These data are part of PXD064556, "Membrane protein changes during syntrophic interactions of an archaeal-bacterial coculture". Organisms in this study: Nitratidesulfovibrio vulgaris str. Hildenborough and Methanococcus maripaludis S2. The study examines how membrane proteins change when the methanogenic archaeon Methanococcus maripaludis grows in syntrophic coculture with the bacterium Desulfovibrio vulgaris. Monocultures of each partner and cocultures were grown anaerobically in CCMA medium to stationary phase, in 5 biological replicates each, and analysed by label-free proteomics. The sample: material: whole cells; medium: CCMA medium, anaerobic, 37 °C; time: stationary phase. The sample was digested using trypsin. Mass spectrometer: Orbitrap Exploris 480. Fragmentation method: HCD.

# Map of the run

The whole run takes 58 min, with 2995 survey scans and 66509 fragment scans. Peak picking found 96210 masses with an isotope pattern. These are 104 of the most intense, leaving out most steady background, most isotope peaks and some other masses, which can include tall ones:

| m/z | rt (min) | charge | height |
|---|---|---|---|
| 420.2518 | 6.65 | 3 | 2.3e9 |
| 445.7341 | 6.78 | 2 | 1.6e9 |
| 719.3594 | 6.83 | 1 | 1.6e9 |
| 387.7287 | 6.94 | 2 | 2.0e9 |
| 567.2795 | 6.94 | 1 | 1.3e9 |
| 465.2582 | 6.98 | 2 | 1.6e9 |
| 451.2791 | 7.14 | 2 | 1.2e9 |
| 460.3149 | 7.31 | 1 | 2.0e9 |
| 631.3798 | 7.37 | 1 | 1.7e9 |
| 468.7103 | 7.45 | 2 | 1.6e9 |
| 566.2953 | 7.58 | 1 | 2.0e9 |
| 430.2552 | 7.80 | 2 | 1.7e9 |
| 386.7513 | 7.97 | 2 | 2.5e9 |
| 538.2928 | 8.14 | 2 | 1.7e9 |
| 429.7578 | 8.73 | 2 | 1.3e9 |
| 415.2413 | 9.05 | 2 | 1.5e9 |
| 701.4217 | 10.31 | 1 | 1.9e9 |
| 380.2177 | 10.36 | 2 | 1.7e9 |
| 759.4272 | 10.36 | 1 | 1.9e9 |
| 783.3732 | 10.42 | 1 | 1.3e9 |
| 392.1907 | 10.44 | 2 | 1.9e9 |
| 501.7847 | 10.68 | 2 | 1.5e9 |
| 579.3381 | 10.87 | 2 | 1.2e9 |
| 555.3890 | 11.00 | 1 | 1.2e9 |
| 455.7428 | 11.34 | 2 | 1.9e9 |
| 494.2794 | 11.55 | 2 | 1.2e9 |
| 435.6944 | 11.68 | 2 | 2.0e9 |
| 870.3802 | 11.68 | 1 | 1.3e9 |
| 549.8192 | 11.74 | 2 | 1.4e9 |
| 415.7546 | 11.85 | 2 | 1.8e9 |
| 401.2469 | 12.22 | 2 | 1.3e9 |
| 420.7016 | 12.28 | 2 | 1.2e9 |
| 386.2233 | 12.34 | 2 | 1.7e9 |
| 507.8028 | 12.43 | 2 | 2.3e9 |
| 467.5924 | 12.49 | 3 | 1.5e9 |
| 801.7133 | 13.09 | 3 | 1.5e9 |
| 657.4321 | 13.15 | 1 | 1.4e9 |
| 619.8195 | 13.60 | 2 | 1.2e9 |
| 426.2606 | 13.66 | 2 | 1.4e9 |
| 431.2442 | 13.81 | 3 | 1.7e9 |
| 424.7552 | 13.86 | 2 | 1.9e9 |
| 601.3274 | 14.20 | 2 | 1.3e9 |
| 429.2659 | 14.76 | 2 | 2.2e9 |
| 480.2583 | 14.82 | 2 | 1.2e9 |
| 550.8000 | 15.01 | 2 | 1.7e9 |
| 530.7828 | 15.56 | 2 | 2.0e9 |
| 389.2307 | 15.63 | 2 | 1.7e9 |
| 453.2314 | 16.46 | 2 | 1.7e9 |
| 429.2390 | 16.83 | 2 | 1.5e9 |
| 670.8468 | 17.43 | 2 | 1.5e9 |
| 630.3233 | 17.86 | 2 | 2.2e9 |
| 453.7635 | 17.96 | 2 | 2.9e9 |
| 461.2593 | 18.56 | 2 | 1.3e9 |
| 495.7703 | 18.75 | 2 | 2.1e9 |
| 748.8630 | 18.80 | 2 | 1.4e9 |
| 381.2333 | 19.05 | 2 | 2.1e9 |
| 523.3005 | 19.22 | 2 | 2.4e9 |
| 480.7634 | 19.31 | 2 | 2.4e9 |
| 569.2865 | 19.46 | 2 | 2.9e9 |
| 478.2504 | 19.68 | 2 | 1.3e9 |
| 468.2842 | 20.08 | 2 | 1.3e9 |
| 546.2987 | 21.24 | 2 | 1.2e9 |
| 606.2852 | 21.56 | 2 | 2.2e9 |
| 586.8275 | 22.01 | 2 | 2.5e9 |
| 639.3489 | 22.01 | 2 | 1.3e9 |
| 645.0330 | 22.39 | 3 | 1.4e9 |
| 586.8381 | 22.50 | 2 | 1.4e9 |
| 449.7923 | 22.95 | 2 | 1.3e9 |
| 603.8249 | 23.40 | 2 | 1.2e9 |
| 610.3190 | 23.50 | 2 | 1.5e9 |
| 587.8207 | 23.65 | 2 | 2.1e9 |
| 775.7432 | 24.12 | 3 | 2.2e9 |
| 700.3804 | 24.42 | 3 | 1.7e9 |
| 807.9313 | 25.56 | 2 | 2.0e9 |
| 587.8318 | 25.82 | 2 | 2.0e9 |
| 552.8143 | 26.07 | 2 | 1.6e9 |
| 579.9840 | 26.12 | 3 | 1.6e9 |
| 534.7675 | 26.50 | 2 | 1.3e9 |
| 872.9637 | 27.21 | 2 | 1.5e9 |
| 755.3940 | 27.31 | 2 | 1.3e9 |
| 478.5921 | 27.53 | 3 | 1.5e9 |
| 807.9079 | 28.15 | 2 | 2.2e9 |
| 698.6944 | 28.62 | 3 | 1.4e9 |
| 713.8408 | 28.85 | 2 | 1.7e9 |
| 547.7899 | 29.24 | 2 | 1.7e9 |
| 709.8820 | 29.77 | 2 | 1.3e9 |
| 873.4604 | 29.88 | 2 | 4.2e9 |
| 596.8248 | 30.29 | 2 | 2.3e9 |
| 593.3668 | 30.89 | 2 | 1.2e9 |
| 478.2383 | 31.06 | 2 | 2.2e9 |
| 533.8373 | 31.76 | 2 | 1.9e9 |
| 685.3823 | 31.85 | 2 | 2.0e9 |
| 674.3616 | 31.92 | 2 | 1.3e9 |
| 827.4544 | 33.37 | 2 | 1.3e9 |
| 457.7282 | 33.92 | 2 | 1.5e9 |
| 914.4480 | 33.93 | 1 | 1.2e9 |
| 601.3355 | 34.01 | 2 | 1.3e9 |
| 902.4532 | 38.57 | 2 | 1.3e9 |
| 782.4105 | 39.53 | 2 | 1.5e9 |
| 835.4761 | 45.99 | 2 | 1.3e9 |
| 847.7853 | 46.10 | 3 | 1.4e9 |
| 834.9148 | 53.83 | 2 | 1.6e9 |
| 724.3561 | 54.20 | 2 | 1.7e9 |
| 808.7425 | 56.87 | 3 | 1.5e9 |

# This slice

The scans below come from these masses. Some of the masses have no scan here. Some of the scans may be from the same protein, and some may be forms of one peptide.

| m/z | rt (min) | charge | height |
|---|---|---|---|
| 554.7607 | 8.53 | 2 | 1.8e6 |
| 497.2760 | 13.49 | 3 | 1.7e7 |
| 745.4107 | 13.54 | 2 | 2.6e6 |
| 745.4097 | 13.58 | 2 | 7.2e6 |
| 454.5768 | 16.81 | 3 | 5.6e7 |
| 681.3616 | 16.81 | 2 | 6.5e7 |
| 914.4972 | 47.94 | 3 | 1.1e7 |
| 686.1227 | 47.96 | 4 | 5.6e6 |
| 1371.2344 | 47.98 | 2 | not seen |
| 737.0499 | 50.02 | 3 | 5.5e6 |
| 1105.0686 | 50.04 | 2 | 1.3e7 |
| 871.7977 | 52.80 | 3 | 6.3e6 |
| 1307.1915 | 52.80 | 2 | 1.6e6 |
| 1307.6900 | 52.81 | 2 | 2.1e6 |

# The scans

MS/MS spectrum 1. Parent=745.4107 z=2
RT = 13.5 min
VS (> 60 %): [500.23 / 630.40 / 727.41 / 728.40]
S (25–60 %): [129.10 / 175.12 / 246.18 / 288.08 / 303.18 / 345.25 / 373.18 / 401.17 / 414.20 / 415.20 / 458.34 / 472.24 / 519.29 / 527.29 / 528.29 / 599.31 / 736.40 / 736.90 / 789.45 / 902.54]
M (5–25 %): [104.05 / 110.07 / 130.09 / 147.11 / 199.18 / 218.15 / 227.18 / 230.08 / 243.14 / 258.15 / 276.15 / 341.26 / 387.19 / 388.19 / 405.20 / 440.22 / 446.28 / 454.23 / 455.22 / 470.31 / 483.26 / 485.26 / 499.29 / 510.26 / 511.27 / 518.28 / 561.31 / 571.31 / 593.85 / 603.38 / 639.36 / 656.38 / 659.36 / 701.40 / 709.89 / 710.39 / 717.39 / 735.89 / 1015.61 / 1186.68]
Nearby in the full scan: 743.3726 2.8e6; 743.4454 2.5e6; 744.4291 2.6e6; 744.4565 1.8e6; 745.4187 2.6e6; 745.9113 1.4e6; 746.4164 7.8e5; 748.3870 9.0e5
Proposed peptide: ATMGNLIADKEAKK
Est. probability: 99%
Alternatives: none found
Labelled peaks: 147.11 y1 | 603.38 y5 | 789.45 y7 | 902.54 y8 | 1015.61 y9 | 1186.68 y11 | 593.85 y11^2 | 659.36 y12^2 | 709.89 y13^2 | 129.10 y1-H2O | 130.09 y1-NH3 | 599.31 b12-H2O^2 | 736.40 prec-H2O^2 | 104.05 imm M | 710.39 y13^2 M+1 | 736.90 prec-H2O^2 M+1

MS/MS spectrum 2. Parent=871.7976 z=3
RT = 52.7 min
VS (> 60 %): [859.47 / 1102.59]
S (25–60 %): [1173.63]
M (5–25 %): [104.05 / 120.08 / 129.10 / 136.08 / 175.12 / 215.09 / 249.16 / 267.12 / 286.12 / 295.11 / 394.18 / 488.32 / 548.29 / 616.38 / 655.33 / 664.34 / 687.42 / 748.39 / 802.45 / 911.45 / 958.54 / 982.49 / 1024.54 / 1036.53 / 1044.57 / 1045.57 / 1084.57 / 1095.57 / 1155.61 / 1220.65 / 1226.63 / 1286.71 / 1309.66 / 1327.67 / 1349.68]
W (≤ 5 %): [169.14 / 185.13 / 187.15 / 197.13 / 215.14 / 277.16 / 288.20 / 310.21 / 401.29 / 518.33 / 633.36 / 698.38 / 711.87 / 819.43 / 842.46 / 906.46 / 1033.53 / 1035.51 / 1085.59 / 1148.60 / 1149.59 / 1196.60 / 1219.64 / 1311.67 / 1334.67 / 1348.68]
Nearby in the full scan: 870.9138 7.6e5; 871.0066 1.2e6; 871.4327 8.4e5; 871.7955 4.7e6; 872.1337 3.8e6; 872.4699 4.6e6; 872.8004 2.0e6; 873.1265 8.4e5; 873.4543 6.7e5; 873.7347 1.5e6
Proposed peptide: LYKIDDYIAMTIAGSVGDAQSLIR
Est. probability: 99%
Alternatives: none found
Labelled peaks: 175.12 y1 | 288.20 y2 | 401.29 y3 | 488.32 y4 | 616.38 y5 | 687.42 y6 | 802.45 y7 | 859.47 y8 | 958.54 y9 | 1045.57 y10 | 1102.59 y11 | 1173.63 y12 | 1286.71 y13 | 277.16 b2 | 518.33 b4 | 633.36 b5 | 748.39 b6 | 911.45 b7 | 1024.54 b8 | 1095.57 b9 | 548.29 b9^2 | 1226.63 b10 | 1327.67 b11 | 664.34 b11^2 | 1084.57 y11-H2O | 1155.61 y12-H2O | 1309.66 b11-H2O | 655.33 b11-H2O^2 | 711.87 b12-H2O^2 | 249.16 a2 | 185.13 internal IA | 187.15 internal TI-CO | 197.13 internal TI-H2O | 215.14 internal TI | 104.05 imm M | 136.08 imm Y
Apparently also in the isolation window: M(ox)FVEALEEIAM(ox)DIAK, charge 2, m/z 871.43; its peaks: 295.11 b2 | 394.18 b3 | 906.46 y8 | 1035.51 y9 | 1219.64 y11 | 1348.68 y12

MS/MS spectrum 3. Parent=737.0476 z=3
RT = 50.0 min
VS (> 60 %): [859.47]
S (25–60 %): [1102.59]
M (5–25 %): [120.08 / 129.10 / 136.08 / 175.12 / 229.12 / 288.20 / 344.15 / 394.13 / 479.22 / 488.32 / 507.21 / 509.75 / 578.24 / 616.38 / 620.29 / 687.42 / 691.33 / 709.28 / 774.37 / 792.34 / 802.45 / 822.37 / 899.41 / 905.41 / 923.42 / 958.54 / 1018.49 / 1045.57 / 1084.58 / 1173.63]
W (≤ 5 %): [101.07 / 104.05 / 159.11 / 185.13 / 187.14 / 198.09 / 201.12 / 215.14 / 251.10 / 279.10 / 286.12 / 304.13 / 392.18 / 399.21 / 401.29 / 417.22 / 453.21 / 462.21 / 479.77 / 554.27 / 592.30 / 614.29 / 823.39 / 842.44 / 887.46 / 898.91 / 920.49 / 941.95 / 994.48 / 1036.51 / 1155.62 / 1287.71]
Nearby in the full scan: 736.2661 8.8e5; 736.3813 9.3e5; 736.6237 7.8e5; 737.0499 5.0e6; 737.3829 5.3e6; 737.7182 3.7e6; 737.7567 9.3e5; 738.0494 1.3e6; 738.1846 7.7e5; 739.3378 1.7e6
Compared with scan 2, the neutral mass is about 404.25 Da lighter. Recurring here: scan 2's y5, y6, y7, y8, y9, y10, y11 and y12. Shifted by that mass: that scan's b6 to 344.15 (b3 here), b7 to 507.21 (b4 here), b8 to 620.29 (b5 here), b9 to 691.33 (b6 here), b10 to 822.37 (b7 here).
Proposed peptide: IDDYIAMTIAGSVGDAQSLIR
Est. probability: 99%
Alternatives: none found
Labelled peaks: 175.12 y1 | 288.20 y2 | 401.29 y3 | 488.32 y4 | 616.38 y5 | 687.42 y6 | 802.45 y7 | 859.47 y8 | 958.54 y9 | 479.77 y9^2 | 1045.57 y10 | 1102.59 y11 | 1173.63 y12 | 229.12 b2 | 344.15 b3 | 507.21 b4 | 620.29 b5 | 691.33 b6 | 822.37 b7 | 923.42 b8 | 1036.51 b9 | 842.44 y8-NH3 | 1084.58 y11-H2O | 1155.62 y12-H2O | 905.41 b8-H2O | 1018.49 b9-H2O | 201.12 a2 | 479.22 a4 | 592.30 a5 | 185.13 internal IA | 187.14 internal TI-CO | 215.14 internal TI | 251.10 internal DY-CO | 279.10 internal DY | 286.12 internal AMT-H2O | 304.13 internal AMT | 392.18 internal DYI | 394.13 internal DDY | 417.22 internal IAMT | 101.07 imm Q | 104.05 imm M | 136.08 imm Y

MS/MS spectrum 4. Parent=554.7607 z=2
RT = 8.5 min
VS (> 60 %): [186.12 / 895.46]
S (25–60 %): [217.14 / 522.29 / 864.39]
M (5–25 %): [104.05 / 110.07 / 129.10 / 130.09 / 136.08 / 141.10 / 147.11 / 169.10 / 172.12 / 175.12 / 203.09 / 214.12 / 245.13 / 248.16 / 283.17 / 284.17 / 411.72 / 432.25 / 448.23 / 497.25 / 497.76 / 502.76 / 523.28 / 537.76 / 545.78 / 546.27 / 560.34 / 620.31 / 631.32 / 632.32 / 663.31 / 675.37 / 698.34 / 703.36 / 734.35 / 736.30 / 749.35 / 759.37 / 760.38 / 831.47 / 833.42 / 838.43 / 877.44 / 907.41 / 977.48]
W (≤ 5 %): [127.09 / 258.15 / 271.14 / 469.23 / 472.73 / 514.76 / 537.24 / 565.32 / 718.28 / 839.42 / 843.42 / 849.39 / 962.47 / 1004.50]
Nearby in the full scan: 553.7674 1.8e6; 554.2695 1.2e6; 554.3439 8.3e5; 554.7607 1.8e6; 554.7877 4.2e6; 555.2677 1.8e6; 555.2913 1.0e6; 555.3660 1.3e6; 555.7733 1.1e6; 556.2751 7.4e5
Proposed peptide: MISNSEYHK
Est. probability: 99%
Alternatives: none found
Labelled peaks: 147.11 y1 | 284.17 y2 | 663.31 y5 | 864.39 y7 | 977.48 y8 | 245.13 b2 | 129.10 y1-H2O | 130.09 y1-NH3 | 217.14 a2 | 104.05 imm M | 110.07 imm H | 136.08 imm Y
Apparently also in the isolation window: NVGYDKGVEK, charge 2, m/z 554.79; its peaks: 214.12 b2 | 271.14 b3 | 432.25 y4 | 560.34 y5 | 675.37 y6 | 734.35 b7 | 833.42 b8 | 838.43 y7 | 895.46 y8 | 962.47 b9

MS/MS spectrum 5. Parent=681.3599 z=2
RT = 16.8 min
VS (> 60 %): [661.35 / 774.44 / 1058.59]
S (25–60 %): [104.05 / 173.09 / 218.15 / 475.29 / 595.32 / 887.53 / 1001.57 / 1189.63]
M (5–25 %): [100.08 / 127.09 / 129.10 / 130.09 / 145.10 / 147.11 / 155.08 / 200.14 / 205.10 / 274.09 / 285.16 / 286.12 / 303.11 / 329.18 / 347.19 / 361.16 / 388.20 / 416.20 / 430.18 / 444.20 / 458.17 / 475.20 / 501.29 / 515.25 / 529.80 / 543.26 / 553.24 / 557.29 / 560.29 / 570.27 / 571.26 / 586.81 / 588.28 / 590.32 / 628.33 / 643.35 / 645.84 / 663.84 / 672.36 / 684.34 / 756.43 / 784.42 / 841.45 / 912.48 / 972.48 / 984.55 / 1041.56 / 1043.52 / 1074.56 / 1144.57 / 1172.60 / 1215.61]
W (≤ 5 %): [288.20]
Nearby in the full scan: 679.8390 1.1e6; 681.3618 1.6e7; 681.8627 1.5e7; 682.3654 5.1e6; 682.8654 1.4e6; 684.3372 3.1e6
Against scan 1, the neutral mass is about 128.10 Da lighter. Recurring here: scan 1's y1. Shifted by that mass: scan 1's y5 to 475.29 (y4 here), y7 to 661.35 (y6 here), y8 to 774.44 (y7 here), y9 to 887.53 (y8 here), y11 to 1058.59 (y10 here).
Proposed peptide: ATMGNLIADKEAK
Est. probability: 99%
Alternatives: none found
Labelled peaks: 147.11 y1 | 218.15 y2 | 347.19 y3 | 475.29 y4 | 590.32 y5 | 661.35 y6 | 774.44 y7 | 887.53 y8 | 1001.57 y9 | 501.29 y9^2 | 1058.59 y10 | 529.80 y10^2 | 1189.63 y11 | 595.32 y11^2 | 645.84 y12^2 | 173.09 b2 | 361.16 b4 | 475.20 b5 | 588.28 b6 | 1144.57 b11 | 1215.61 b12 | 129.10 y1-H2O | 130.09 y1-NH3 | 200.14 y2-H2O | 329.18 y3-H2O | 643.35 y6-H2O | 756.43 y7-H2O | 984.55 y9-NH3 | 1041.56 y10-NH3 | 1172.60 y11-NH3 | 586.81 y11-NH3^2 | 155.08 b2-H2O | 286.12 b3-H2O | 458.17 b5-NH3 | 570.27 b6-H2O | 571.26 b6-NH3 | 684.34 b7-NH3 | 145.10 a2 | 560.29 a6 | 672.36 prec-H2O^2 | 285.16 internal GNL | 303.11 internal MGN | 416.20 internal MGNL | 104.05 imm M

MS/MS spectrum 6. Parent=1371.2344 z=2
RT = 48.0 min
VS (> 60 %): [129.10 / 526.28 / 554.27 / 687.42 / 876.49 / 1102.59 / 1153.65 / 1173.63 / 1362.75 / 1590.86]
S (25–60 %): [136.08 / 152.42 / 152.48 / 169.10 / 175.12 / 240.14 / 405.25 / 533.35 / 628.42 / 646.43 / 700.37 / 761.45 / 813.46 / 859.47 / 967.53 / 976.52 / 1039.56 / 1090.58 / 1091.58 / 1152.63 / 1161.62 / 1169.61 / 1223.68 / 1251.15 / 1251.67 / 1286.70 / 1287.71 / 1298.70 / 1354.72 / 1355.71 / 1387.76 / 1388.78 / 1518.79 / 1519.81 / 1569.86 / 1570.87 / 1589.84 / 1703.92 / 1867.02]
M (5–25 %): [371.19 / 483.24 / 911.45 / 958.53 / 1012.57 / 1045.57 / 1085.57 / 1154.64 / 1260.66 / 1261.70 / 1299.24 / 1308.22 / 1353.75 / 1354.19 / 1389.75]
Relative to scan 2, the neutral mass is about 128.08 Da heavier. Recurring here: that scan's y1, y6, y8, y9, y10, y11, y12 and y13. Moved by the same mass: scan 2's b4 to 646.43 (b5 here), b5 to 761.45 (b6 here), b6 to 876.49 (b7 here), b7 to 1039.56 (b8 here), b8 to 1152.63 (b9 here).
Proposed peptide: KLYKIDDYIAMTIAGSVGDAQSLIR
Est. probability: 99%
Alternatives: none found
Labelled peaks: 175.12 y1 | 687.42 y6 | 859.47 y8 | 958.53 y9 | 1045.57 y10 | 1102.59 y11 | 1173.63 y12 | 1286.70 y13 | 1387.76 y14 | 1518.79 y15 | 1589.84 y16 | 405.25 b3 | 533.35 b4 | 646.43 b5 | 761.45 b6 | 876.49 b7 | 1039.56 b8 | 1152.63 b9 | 1223.68 b10 | 1354.72 b11 | 1085.57 y11-NH3 | 628.42 b5-H2O | 1362.75 prec-NH3^2 | 136.08 imm Y | 1388.78 y14 M+1 | 1590.86 y16 M+1

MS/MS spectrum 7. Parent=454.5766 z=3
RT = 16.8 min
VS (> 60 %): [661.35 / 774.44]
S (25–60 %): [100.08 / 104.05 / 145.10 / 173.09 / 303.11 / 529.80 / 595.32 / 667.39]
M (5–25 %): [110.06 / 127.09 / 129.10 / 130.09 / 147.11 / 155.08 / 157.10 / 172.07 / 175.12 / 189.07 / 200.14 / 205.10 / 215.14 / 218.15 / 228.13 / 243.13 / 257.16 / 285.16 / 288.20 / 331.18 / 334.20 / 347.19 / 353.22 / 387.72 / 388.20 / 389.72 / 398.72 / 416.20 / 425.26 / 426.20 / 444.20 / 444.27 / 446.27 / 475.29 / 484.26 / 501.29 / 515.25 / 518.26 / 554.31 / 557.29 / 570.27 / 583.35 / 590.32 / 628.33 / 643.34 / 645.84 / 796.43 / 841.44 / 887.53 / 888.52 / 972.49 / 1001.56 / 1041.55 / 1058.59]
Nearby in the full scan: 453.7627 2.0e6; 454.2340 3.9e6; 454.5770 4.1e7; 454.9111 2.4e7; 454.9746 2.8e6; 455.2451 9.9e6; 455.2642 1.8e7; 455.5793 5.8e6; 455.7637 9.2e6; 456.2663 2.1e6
The same neutral mass as scan 5, at another charge and at about the same time. Shared peaks include scan 5's y7, y8, y9, y9^2, y10, y10^2, y11^2 and y12^2.
Proposed peptide: ATMGNLIADKEAK
Est. probability: 99%
Alternatives: none found
Labelled peaks: 147.11 y1 | 218.15 y2 | 347.19 y3 | 475.29 y4 | 590.32 y5 | 661.35 y6 | 331.18 y6^2 | 774.44 y7 | 387.72 y7^2 | 887.53 y8 | 444.27 y8^2 | 1001.56 y9 | 501.29 y9^2 | 1058.59 y10 | 529.80 y10^2 | 595.32 y11^2 | 645.84 y12^2 | 173.09 b2 | 129.10 y1-H2O | 130.09 y1-NH3 | 200.14 y2-H2O | 643.34 y6-H2O | 1041.55 y10-NH3 | 155.08 b2-H2O | 570.27 b6-H2O | 145.10 a2 | 172.07 internal GN | 189.07 internal MG | 228.13 internal NL | 285.16 internal GNL | 303.11 internal MGN | 416.20 internal MGNL | 104.05 imm M

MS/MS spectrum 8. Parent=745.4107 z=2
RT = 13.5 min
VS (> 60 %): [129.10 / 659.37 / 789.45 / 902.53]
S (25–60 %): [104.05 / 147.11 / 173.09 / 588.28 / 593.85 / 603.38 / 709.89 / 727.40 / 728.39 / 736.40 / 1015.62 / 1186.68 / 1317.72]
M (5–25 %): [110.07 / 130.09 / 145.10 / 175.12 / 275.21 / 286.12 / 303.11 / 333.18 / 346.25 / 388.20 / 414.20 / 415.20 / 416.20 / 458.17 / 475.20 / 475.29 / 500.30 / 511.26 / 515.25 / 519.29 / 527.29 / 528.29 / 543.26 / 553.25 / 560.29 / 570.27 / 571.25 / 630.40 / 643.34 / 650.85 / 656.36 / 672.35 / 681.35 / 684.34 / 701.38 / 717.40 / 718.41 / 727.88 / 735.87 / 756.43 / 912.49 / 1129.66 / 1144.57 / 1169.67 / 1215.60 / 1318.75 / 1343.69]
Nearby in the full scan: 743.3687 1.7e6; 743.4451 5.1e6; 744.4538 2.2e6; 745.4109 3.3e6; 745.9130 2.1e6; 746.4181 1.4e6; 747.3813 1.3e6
Same precursor as scan 1 and at about the same time. Shared peaks include scan 1's y5, y7, y8, y9, y11, y11^2, y12^2 and y13^2.
Proposed peptide: ATMGNLIADKEAKK
Est. probability: 99%
Alternatives: none found
Labelled peaks: 147.11 y1 | 275.21 y2 | 346.25 y3 | 475.29 y4 | 603.38 y5 | 718.41 y6 | 789.45 y7 | 902.53 y8 | 1015.62 y9 | 1129.66 y10 | 1186.68 y11 | 593.85 y11^2 | 1317.72 y12 | 659.37 y12^2 | 709.89 y13^2 | 173.09 b2 | 475.20 b5 | 588.28 b6 | 1144.57 b11 | 1215.60 b12 | 1343.69 b13 | 672.35 b13^2 | 129.10 y1-H2O | 130.09 y1-NH3 | 701.38 y6-NH3 | 1169.67 y11-NH3 | 650.85 y12-NH3^2 | 286.12 b3-H2O | 458.17 b5-NH3 | 570.27 b6-H2O | 571.25 b6-NH3 | 684.34 b7-NH3 | 145.10 a2 | 560.29 a6 | 736.40 prec-H2O^2 | 303.11 internal MGN | 416.20 internal MGNL | 104.05 imm M

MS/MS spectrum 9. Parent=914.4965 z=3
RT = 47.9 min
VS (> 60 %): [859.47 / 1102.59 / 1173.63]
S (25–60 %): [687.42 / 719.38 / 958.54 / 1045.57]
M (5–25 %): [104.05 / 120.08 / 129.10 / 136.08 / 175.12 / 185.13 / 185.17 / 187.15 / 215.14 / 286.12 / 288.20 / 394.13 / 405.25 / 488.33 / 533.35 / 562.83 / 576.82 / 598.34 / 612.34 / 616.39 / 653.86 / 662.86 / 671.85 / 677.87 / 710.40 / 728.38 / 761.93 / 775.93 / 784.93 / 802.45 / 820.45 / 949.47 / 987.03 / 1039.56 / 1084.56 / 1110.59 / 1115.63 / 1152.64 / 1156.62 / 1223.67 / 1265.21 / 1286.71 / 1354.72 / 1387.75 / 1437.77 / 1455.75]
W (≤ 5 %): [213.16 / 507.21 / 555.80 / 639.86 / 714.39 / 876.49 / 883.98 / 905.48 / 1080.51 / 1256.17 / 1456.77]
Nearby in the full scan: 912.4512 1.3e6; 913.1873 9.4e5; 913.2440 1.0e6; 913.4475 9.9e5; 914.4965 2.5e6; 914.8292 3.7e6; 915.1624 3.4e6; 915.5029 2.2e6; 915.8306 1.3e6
Same neutral mass as scan 6, in a different charge state and at about the same time. The peaks in common include scan 6's y6, y8, y9, y10, y11, y12, y13 and y14.
Proposed peptide: KLYKIDDYIAMTIAGSVGDAQSLIR
Est. probability: 99%
Alternatives: none found
Labelled peaks: 175.12 y1 | 288.20 y2 | 488.33 y4 | 616.39 y5 | 687.42 y6 | 802.45 y7 | 859.47 y8 | 958.54 y9 | 1045.57 y10 | 1102.59 y11 | 1173.63 y12 | 1286.71 y13 | 1387.75 y14 | 405.25 b3 | 533.35 b4 | 876.49 b7 | 1039.56 b8 | 1152.64 b9 | 576.82 b9^2 | 1223.67 b10 | 612.34 b10^2 | 1354.72 b11 | 677.87 b11^2 | 1455.75 b12 | 728.38 b12^2 | 784.93 b13^2 | 820.45 b14^2 | 719.38 b12-H2O^2 | 775.93 b13-H2O^2 | 185.13 internal IA | 187.15 internal TI-CO | 215.14 internal TI | 394.13 internal DDY | 507.21 internal IDDY | 104.05 imm M | 136.08 imm Y

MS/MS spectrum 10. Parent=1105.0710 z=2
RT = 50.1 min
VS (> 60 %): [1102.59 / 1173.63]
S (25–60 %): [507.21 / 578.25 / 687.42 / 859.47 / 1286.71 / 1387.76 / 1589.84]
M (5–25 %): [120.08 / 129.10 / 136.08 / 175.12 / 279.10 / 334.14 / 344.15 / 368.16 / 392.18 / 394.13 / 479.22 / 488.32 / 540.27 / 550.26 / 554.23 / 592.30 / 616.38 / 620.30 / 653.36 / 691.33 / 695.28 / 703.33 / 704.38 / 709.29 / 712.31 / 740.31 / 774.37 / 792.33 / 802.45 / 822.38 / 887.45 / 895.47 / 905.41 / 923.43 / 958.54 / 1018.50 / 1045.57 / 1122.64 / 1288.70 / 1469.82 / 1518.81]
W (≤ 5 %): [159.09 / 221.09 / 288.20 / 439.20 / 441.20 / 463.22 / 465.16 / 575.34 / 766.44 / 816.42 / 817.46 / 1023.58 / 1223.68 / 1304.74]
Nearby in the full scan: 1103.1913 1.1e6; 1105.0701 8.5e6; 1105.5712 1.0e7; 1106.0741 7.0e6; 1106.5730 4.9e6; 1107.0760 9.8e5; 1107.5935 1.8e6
The same neutral mass as scan 3, at another charge and at about the same time. Recurring here: scan 3's y5, y6, y7, y8, y9, y10, y11 and y12.
Proposed peptide: IDDYIAMTIAGSVGDAQSLIR
Est. probability: 99%
Alternatives: none found
Labelled peaks: 175.12 y1 | 288.20 y2 | 488.32 y4 | 616.38 y5 | 687.42 y6 | 802.45 y7 | 859.47 y8 | 958.54 y9 | 1045.57 y10 | 1102.59 y11 | 1173.63 y12 | 1286.71 y13 | 1387.76 y14 | 1518.81 y15 | 1589.84 y16 | 344.15 b3 | 507.21 b4 | 620.30 b5 | 691.33 b6 | 822.38 b7 | 905.41 b8-H2O | 1018.50 b9-H2O | 479.22 a4 | 592.30 a5 | 279.10 internal DY | 392.18 internal DYI | 394.13 internal DDY | 463.22 internal DYIA | 136.08 imm Y

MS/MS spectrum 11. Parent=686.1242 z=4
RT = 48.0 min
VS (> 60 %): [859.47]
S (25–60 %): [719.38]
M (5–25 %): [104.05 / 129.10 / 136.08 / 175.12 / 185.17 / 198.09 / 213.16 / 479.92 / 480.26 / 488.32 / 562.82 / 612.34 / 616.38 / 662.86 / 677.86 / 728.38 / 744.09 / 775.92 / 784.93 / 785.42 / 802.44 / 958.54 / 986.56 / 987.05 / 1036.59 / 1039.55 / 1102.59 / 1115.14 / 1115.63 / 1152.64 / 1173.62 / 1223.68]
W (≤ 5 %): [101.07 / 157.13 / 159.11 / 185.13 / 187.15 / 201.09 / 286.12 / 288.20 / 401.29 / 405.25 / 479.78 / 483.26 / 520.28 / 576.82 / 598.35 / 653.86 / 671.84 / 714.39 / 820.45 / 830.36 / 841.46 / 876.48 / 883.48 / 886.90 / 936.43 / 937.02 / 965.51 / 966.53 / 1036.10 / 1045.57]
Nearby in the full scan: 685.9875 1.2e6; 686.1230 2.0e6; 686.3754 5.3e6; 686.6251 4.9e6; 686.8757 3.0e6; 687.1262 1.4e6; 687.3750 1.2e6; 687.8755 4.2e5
Same neutral mass as scan 9, at another charge and at about the same time. Shared peaks include that scan's y4, y5, y7, y8, y9, y10, y11 and y12.
Proposed peptide: KLYKIDDYIAMTIAGSVGDAQSLIR
Est. probability: 99%
Alternatives: none found
Labelled peaks: 175.12 y1 | 288.20 y2 | 401.29 y3 | 488.32 y4 | 616.38 y5 | 802.44 y7 | 859.47 y8 | 958.54 y9 | 479.78 y9^2 | 1045.57 y10 | 1102.59 y11 | 1173.62 y12 | 405.25 b3 | 876.48 b7 | 1039.55 b8 | 520.28 b8^2 | 1152.64 b9 | 576.82 b9^2 | 1223.68 b10 | 612.34 b10^2 | 677.86 b11^2 | 728.38 b12^2 | 784.93 b13^2 | 820.45 b14^2 | 785.42 y7-NH3 | 841.46 y8-H2O | 719.38 b12-H2O^2 | 775.92 b13-H2O^2 | 157.13 internal IA-CO | 185.13 internal IA | 101.07 imm Q | 104.05 imm M | 136.08 imm Y

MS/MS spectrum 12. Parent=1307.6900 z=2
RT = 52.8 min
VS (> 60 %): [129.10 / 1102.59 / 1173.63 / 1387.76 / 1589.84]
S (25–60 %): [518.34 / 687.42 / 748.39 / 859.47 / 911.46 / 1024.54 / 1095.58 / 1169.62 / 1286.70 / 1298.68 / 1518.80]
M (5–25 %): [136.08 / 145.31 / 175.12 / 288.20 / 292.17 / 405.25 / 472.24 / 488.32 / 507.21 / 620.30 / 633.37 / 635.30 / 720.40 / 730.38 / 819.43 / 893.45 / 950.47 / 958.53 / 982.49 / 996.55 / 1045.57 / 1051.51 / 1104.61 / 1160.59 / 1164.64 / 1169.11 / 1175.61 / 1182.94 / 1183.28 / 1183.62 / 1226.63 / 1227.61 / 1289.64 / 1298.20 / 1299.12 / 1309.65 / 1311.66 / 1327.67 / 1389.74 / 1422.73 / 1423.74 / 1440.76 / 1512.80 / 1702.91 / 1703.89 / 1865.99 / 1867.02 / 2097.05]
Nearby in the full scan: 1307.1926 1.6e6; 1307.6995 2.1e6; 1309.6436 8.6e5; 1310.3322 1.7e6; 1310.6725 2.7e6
Proposed peptide: LYKIDDYIAMTIAGSVGDAQSLIR selected as M+1
Est. probability: 99%
Alternatives: none found
Labelled peaks: 175.12 y1 | 288.20 y2 | 488.32 y4 | 687.42 y6 | 859.47 y8 | 958.53 y9 | 1045.57 y10 | 1102.59 y11 | 1173.63 y12 | 1286.70 y13 | 1387.76 y14 | 1518.80 y15 | 1589.84 y16 | 1702.91 y17 | 1865.99 y18 | 1169.11 y22^2 | 405.25 b3 | 518.34 b4 | 633.37 b5 | 748.39 b6 | 911.46 b7 | 1024.54 b8 | 1095.58 b9 | 1226.63 b10 | 1327.67 b11 | 1440.76 b12 | 982.49 y19-NH3^2 | 1160.59 y22-NH3^2 | 730.38 b6-H2O | 893.45 b7-H2O | 1309.65 b11-H2O | 1422.73 b12-H2O | 1423.74 b12-NH3 | 720.40 a6 | 996.55 a8 | 1298.68 prec-NH3^2 | 292.17 internal YK | 472.24 internal KIDD | 507.21 internal IDDY | 136.08 imm Y

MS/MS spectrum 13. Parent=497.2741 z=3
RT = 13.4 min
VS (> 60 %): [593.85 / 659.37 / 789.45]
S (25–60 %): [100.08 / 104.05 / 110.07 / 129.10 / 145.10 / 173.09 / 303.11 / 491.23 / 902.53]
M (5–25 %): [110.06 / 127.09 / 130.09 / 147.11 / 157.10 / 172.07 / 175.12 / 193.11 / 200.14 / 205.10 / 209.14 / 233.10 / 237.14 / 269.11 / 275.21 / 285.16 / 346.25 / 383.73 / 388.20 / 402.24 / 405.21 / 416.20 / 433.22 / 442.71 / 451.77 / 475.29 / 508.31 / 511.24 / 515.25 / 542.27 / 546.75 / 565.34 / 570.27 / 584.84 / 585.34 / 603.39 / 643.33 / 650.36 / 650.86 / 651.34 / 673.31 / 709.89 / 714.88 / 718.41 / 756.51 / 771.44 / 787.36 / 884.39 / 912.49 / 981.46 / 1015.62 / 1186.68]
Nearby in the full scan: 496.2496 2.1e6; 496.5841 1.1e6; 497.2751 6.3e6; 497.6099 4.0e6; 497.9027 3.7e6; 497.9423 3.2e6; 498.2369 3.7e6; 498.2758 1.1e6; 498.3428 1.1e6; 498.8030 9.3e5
The same neutral mass as scan 1, in a different charge state and at about the same time. Shared peaks include that scan's y5, y7, y8, y9, y11, y11^2, y12^2 and y13^2.
Proposed peptide: ATMGNLIADKEAKK
Est. probability: 99%
Alternatives: none found
Labelled peaks: 147.11 y1 | 275.21 y2 | 346.25 y3 | 475.29 y4 | 603.39 y5 | 718.41 y6 | 789.45 y7 | 902.53 y8 | 451.77 y8^2 | 1015.62 y9 | 508.31 y9^2 | 565.34 y10^2 | 1186.68 y11 | 593.85 y11^2 | 659.37 y12^2 | 709.89 y13^2 | 173.09 b2 | 129.10 y1-H2O | 130.09 y1-NH3 | 771.44 y7-H2O | 584.84 y11-H2O^2 | 585.34 y11-NH3^2 | 650.36 y12-H2O^2 | 650.86 y12-NH3^2 | 570.27 b6-H2O | 145.10 a2 | 172.07 internal GN | 200.14 internal AK | 205.10 internal TM-CO | 233.10 internal TM | 285.16 internal GNL | 303.11 internal MGN | 416.20 internal MGNL | 104.05 imm M
Apparently also in the isolation window: HMIEPPNMHTER, charge 3, m/z 497.90; its peaks: 175.12 y1 | 269.11 b2 | 405.21 y3 | 511.24 b4 | 542.27 y4 | 673.31 y5 | 981.46 y8

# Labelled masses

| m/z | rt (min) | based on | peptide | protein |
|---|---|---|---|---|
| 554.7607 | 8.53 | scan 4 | MISNSEYHK | psmB |
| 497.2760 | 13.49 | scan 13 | ATMGNLIADKEAKK | psmB |
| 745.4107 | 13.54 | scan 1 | ATMGNLIADKEAKK | psmB |
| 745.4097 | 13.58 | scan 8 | ATMGNLIADKEAKK | psmB |
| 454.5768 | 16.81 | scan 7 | ATMGNLIADKEAK | psmB |
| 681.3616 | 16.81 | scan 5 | ATMGNLIADKEAK | psmB |
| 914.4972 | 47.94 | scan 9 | KLYKIDDYIAMTIAGSVGDAQSLIR | psmB |
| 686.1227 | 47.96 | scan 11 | KLYKIDDYIAMTIAGSVGDAQSLIR | psmB |
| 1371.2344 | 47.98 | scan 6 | KLYKIDDYIAMTIAGSVGDAQSLIR | psmB |
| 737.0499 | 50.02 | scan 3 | IDDYIAMTIAGSVGDAQSLIR | psmB |
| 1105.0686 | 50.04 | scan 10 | IDDYIAMTIAGSVGDAQSLIR | psmB |
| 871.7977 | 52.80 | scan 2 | LYKIDDYIAMTIAGSVGDAQSLIR | psmB |
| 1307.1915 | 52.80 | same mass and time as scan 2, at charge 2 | LYKIDDYIAMTIAGSVGDAQSLIR | psmB |
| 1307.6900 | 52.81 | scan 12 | LYKIDDYIAMTIAGSVGDAQSLIR selected as M+1 | psmB |

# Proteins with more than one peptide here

- Scans 1, 2, 3, 4, 5, 6, 7, 8, 9, 10, 11, 12 and 13: 6 peptides of Proteasome subunit beta (psmB, Q6LZD4, Methanococcus maripaludis). These scans cover residues 1-9 and 34-71 of its 219 residues.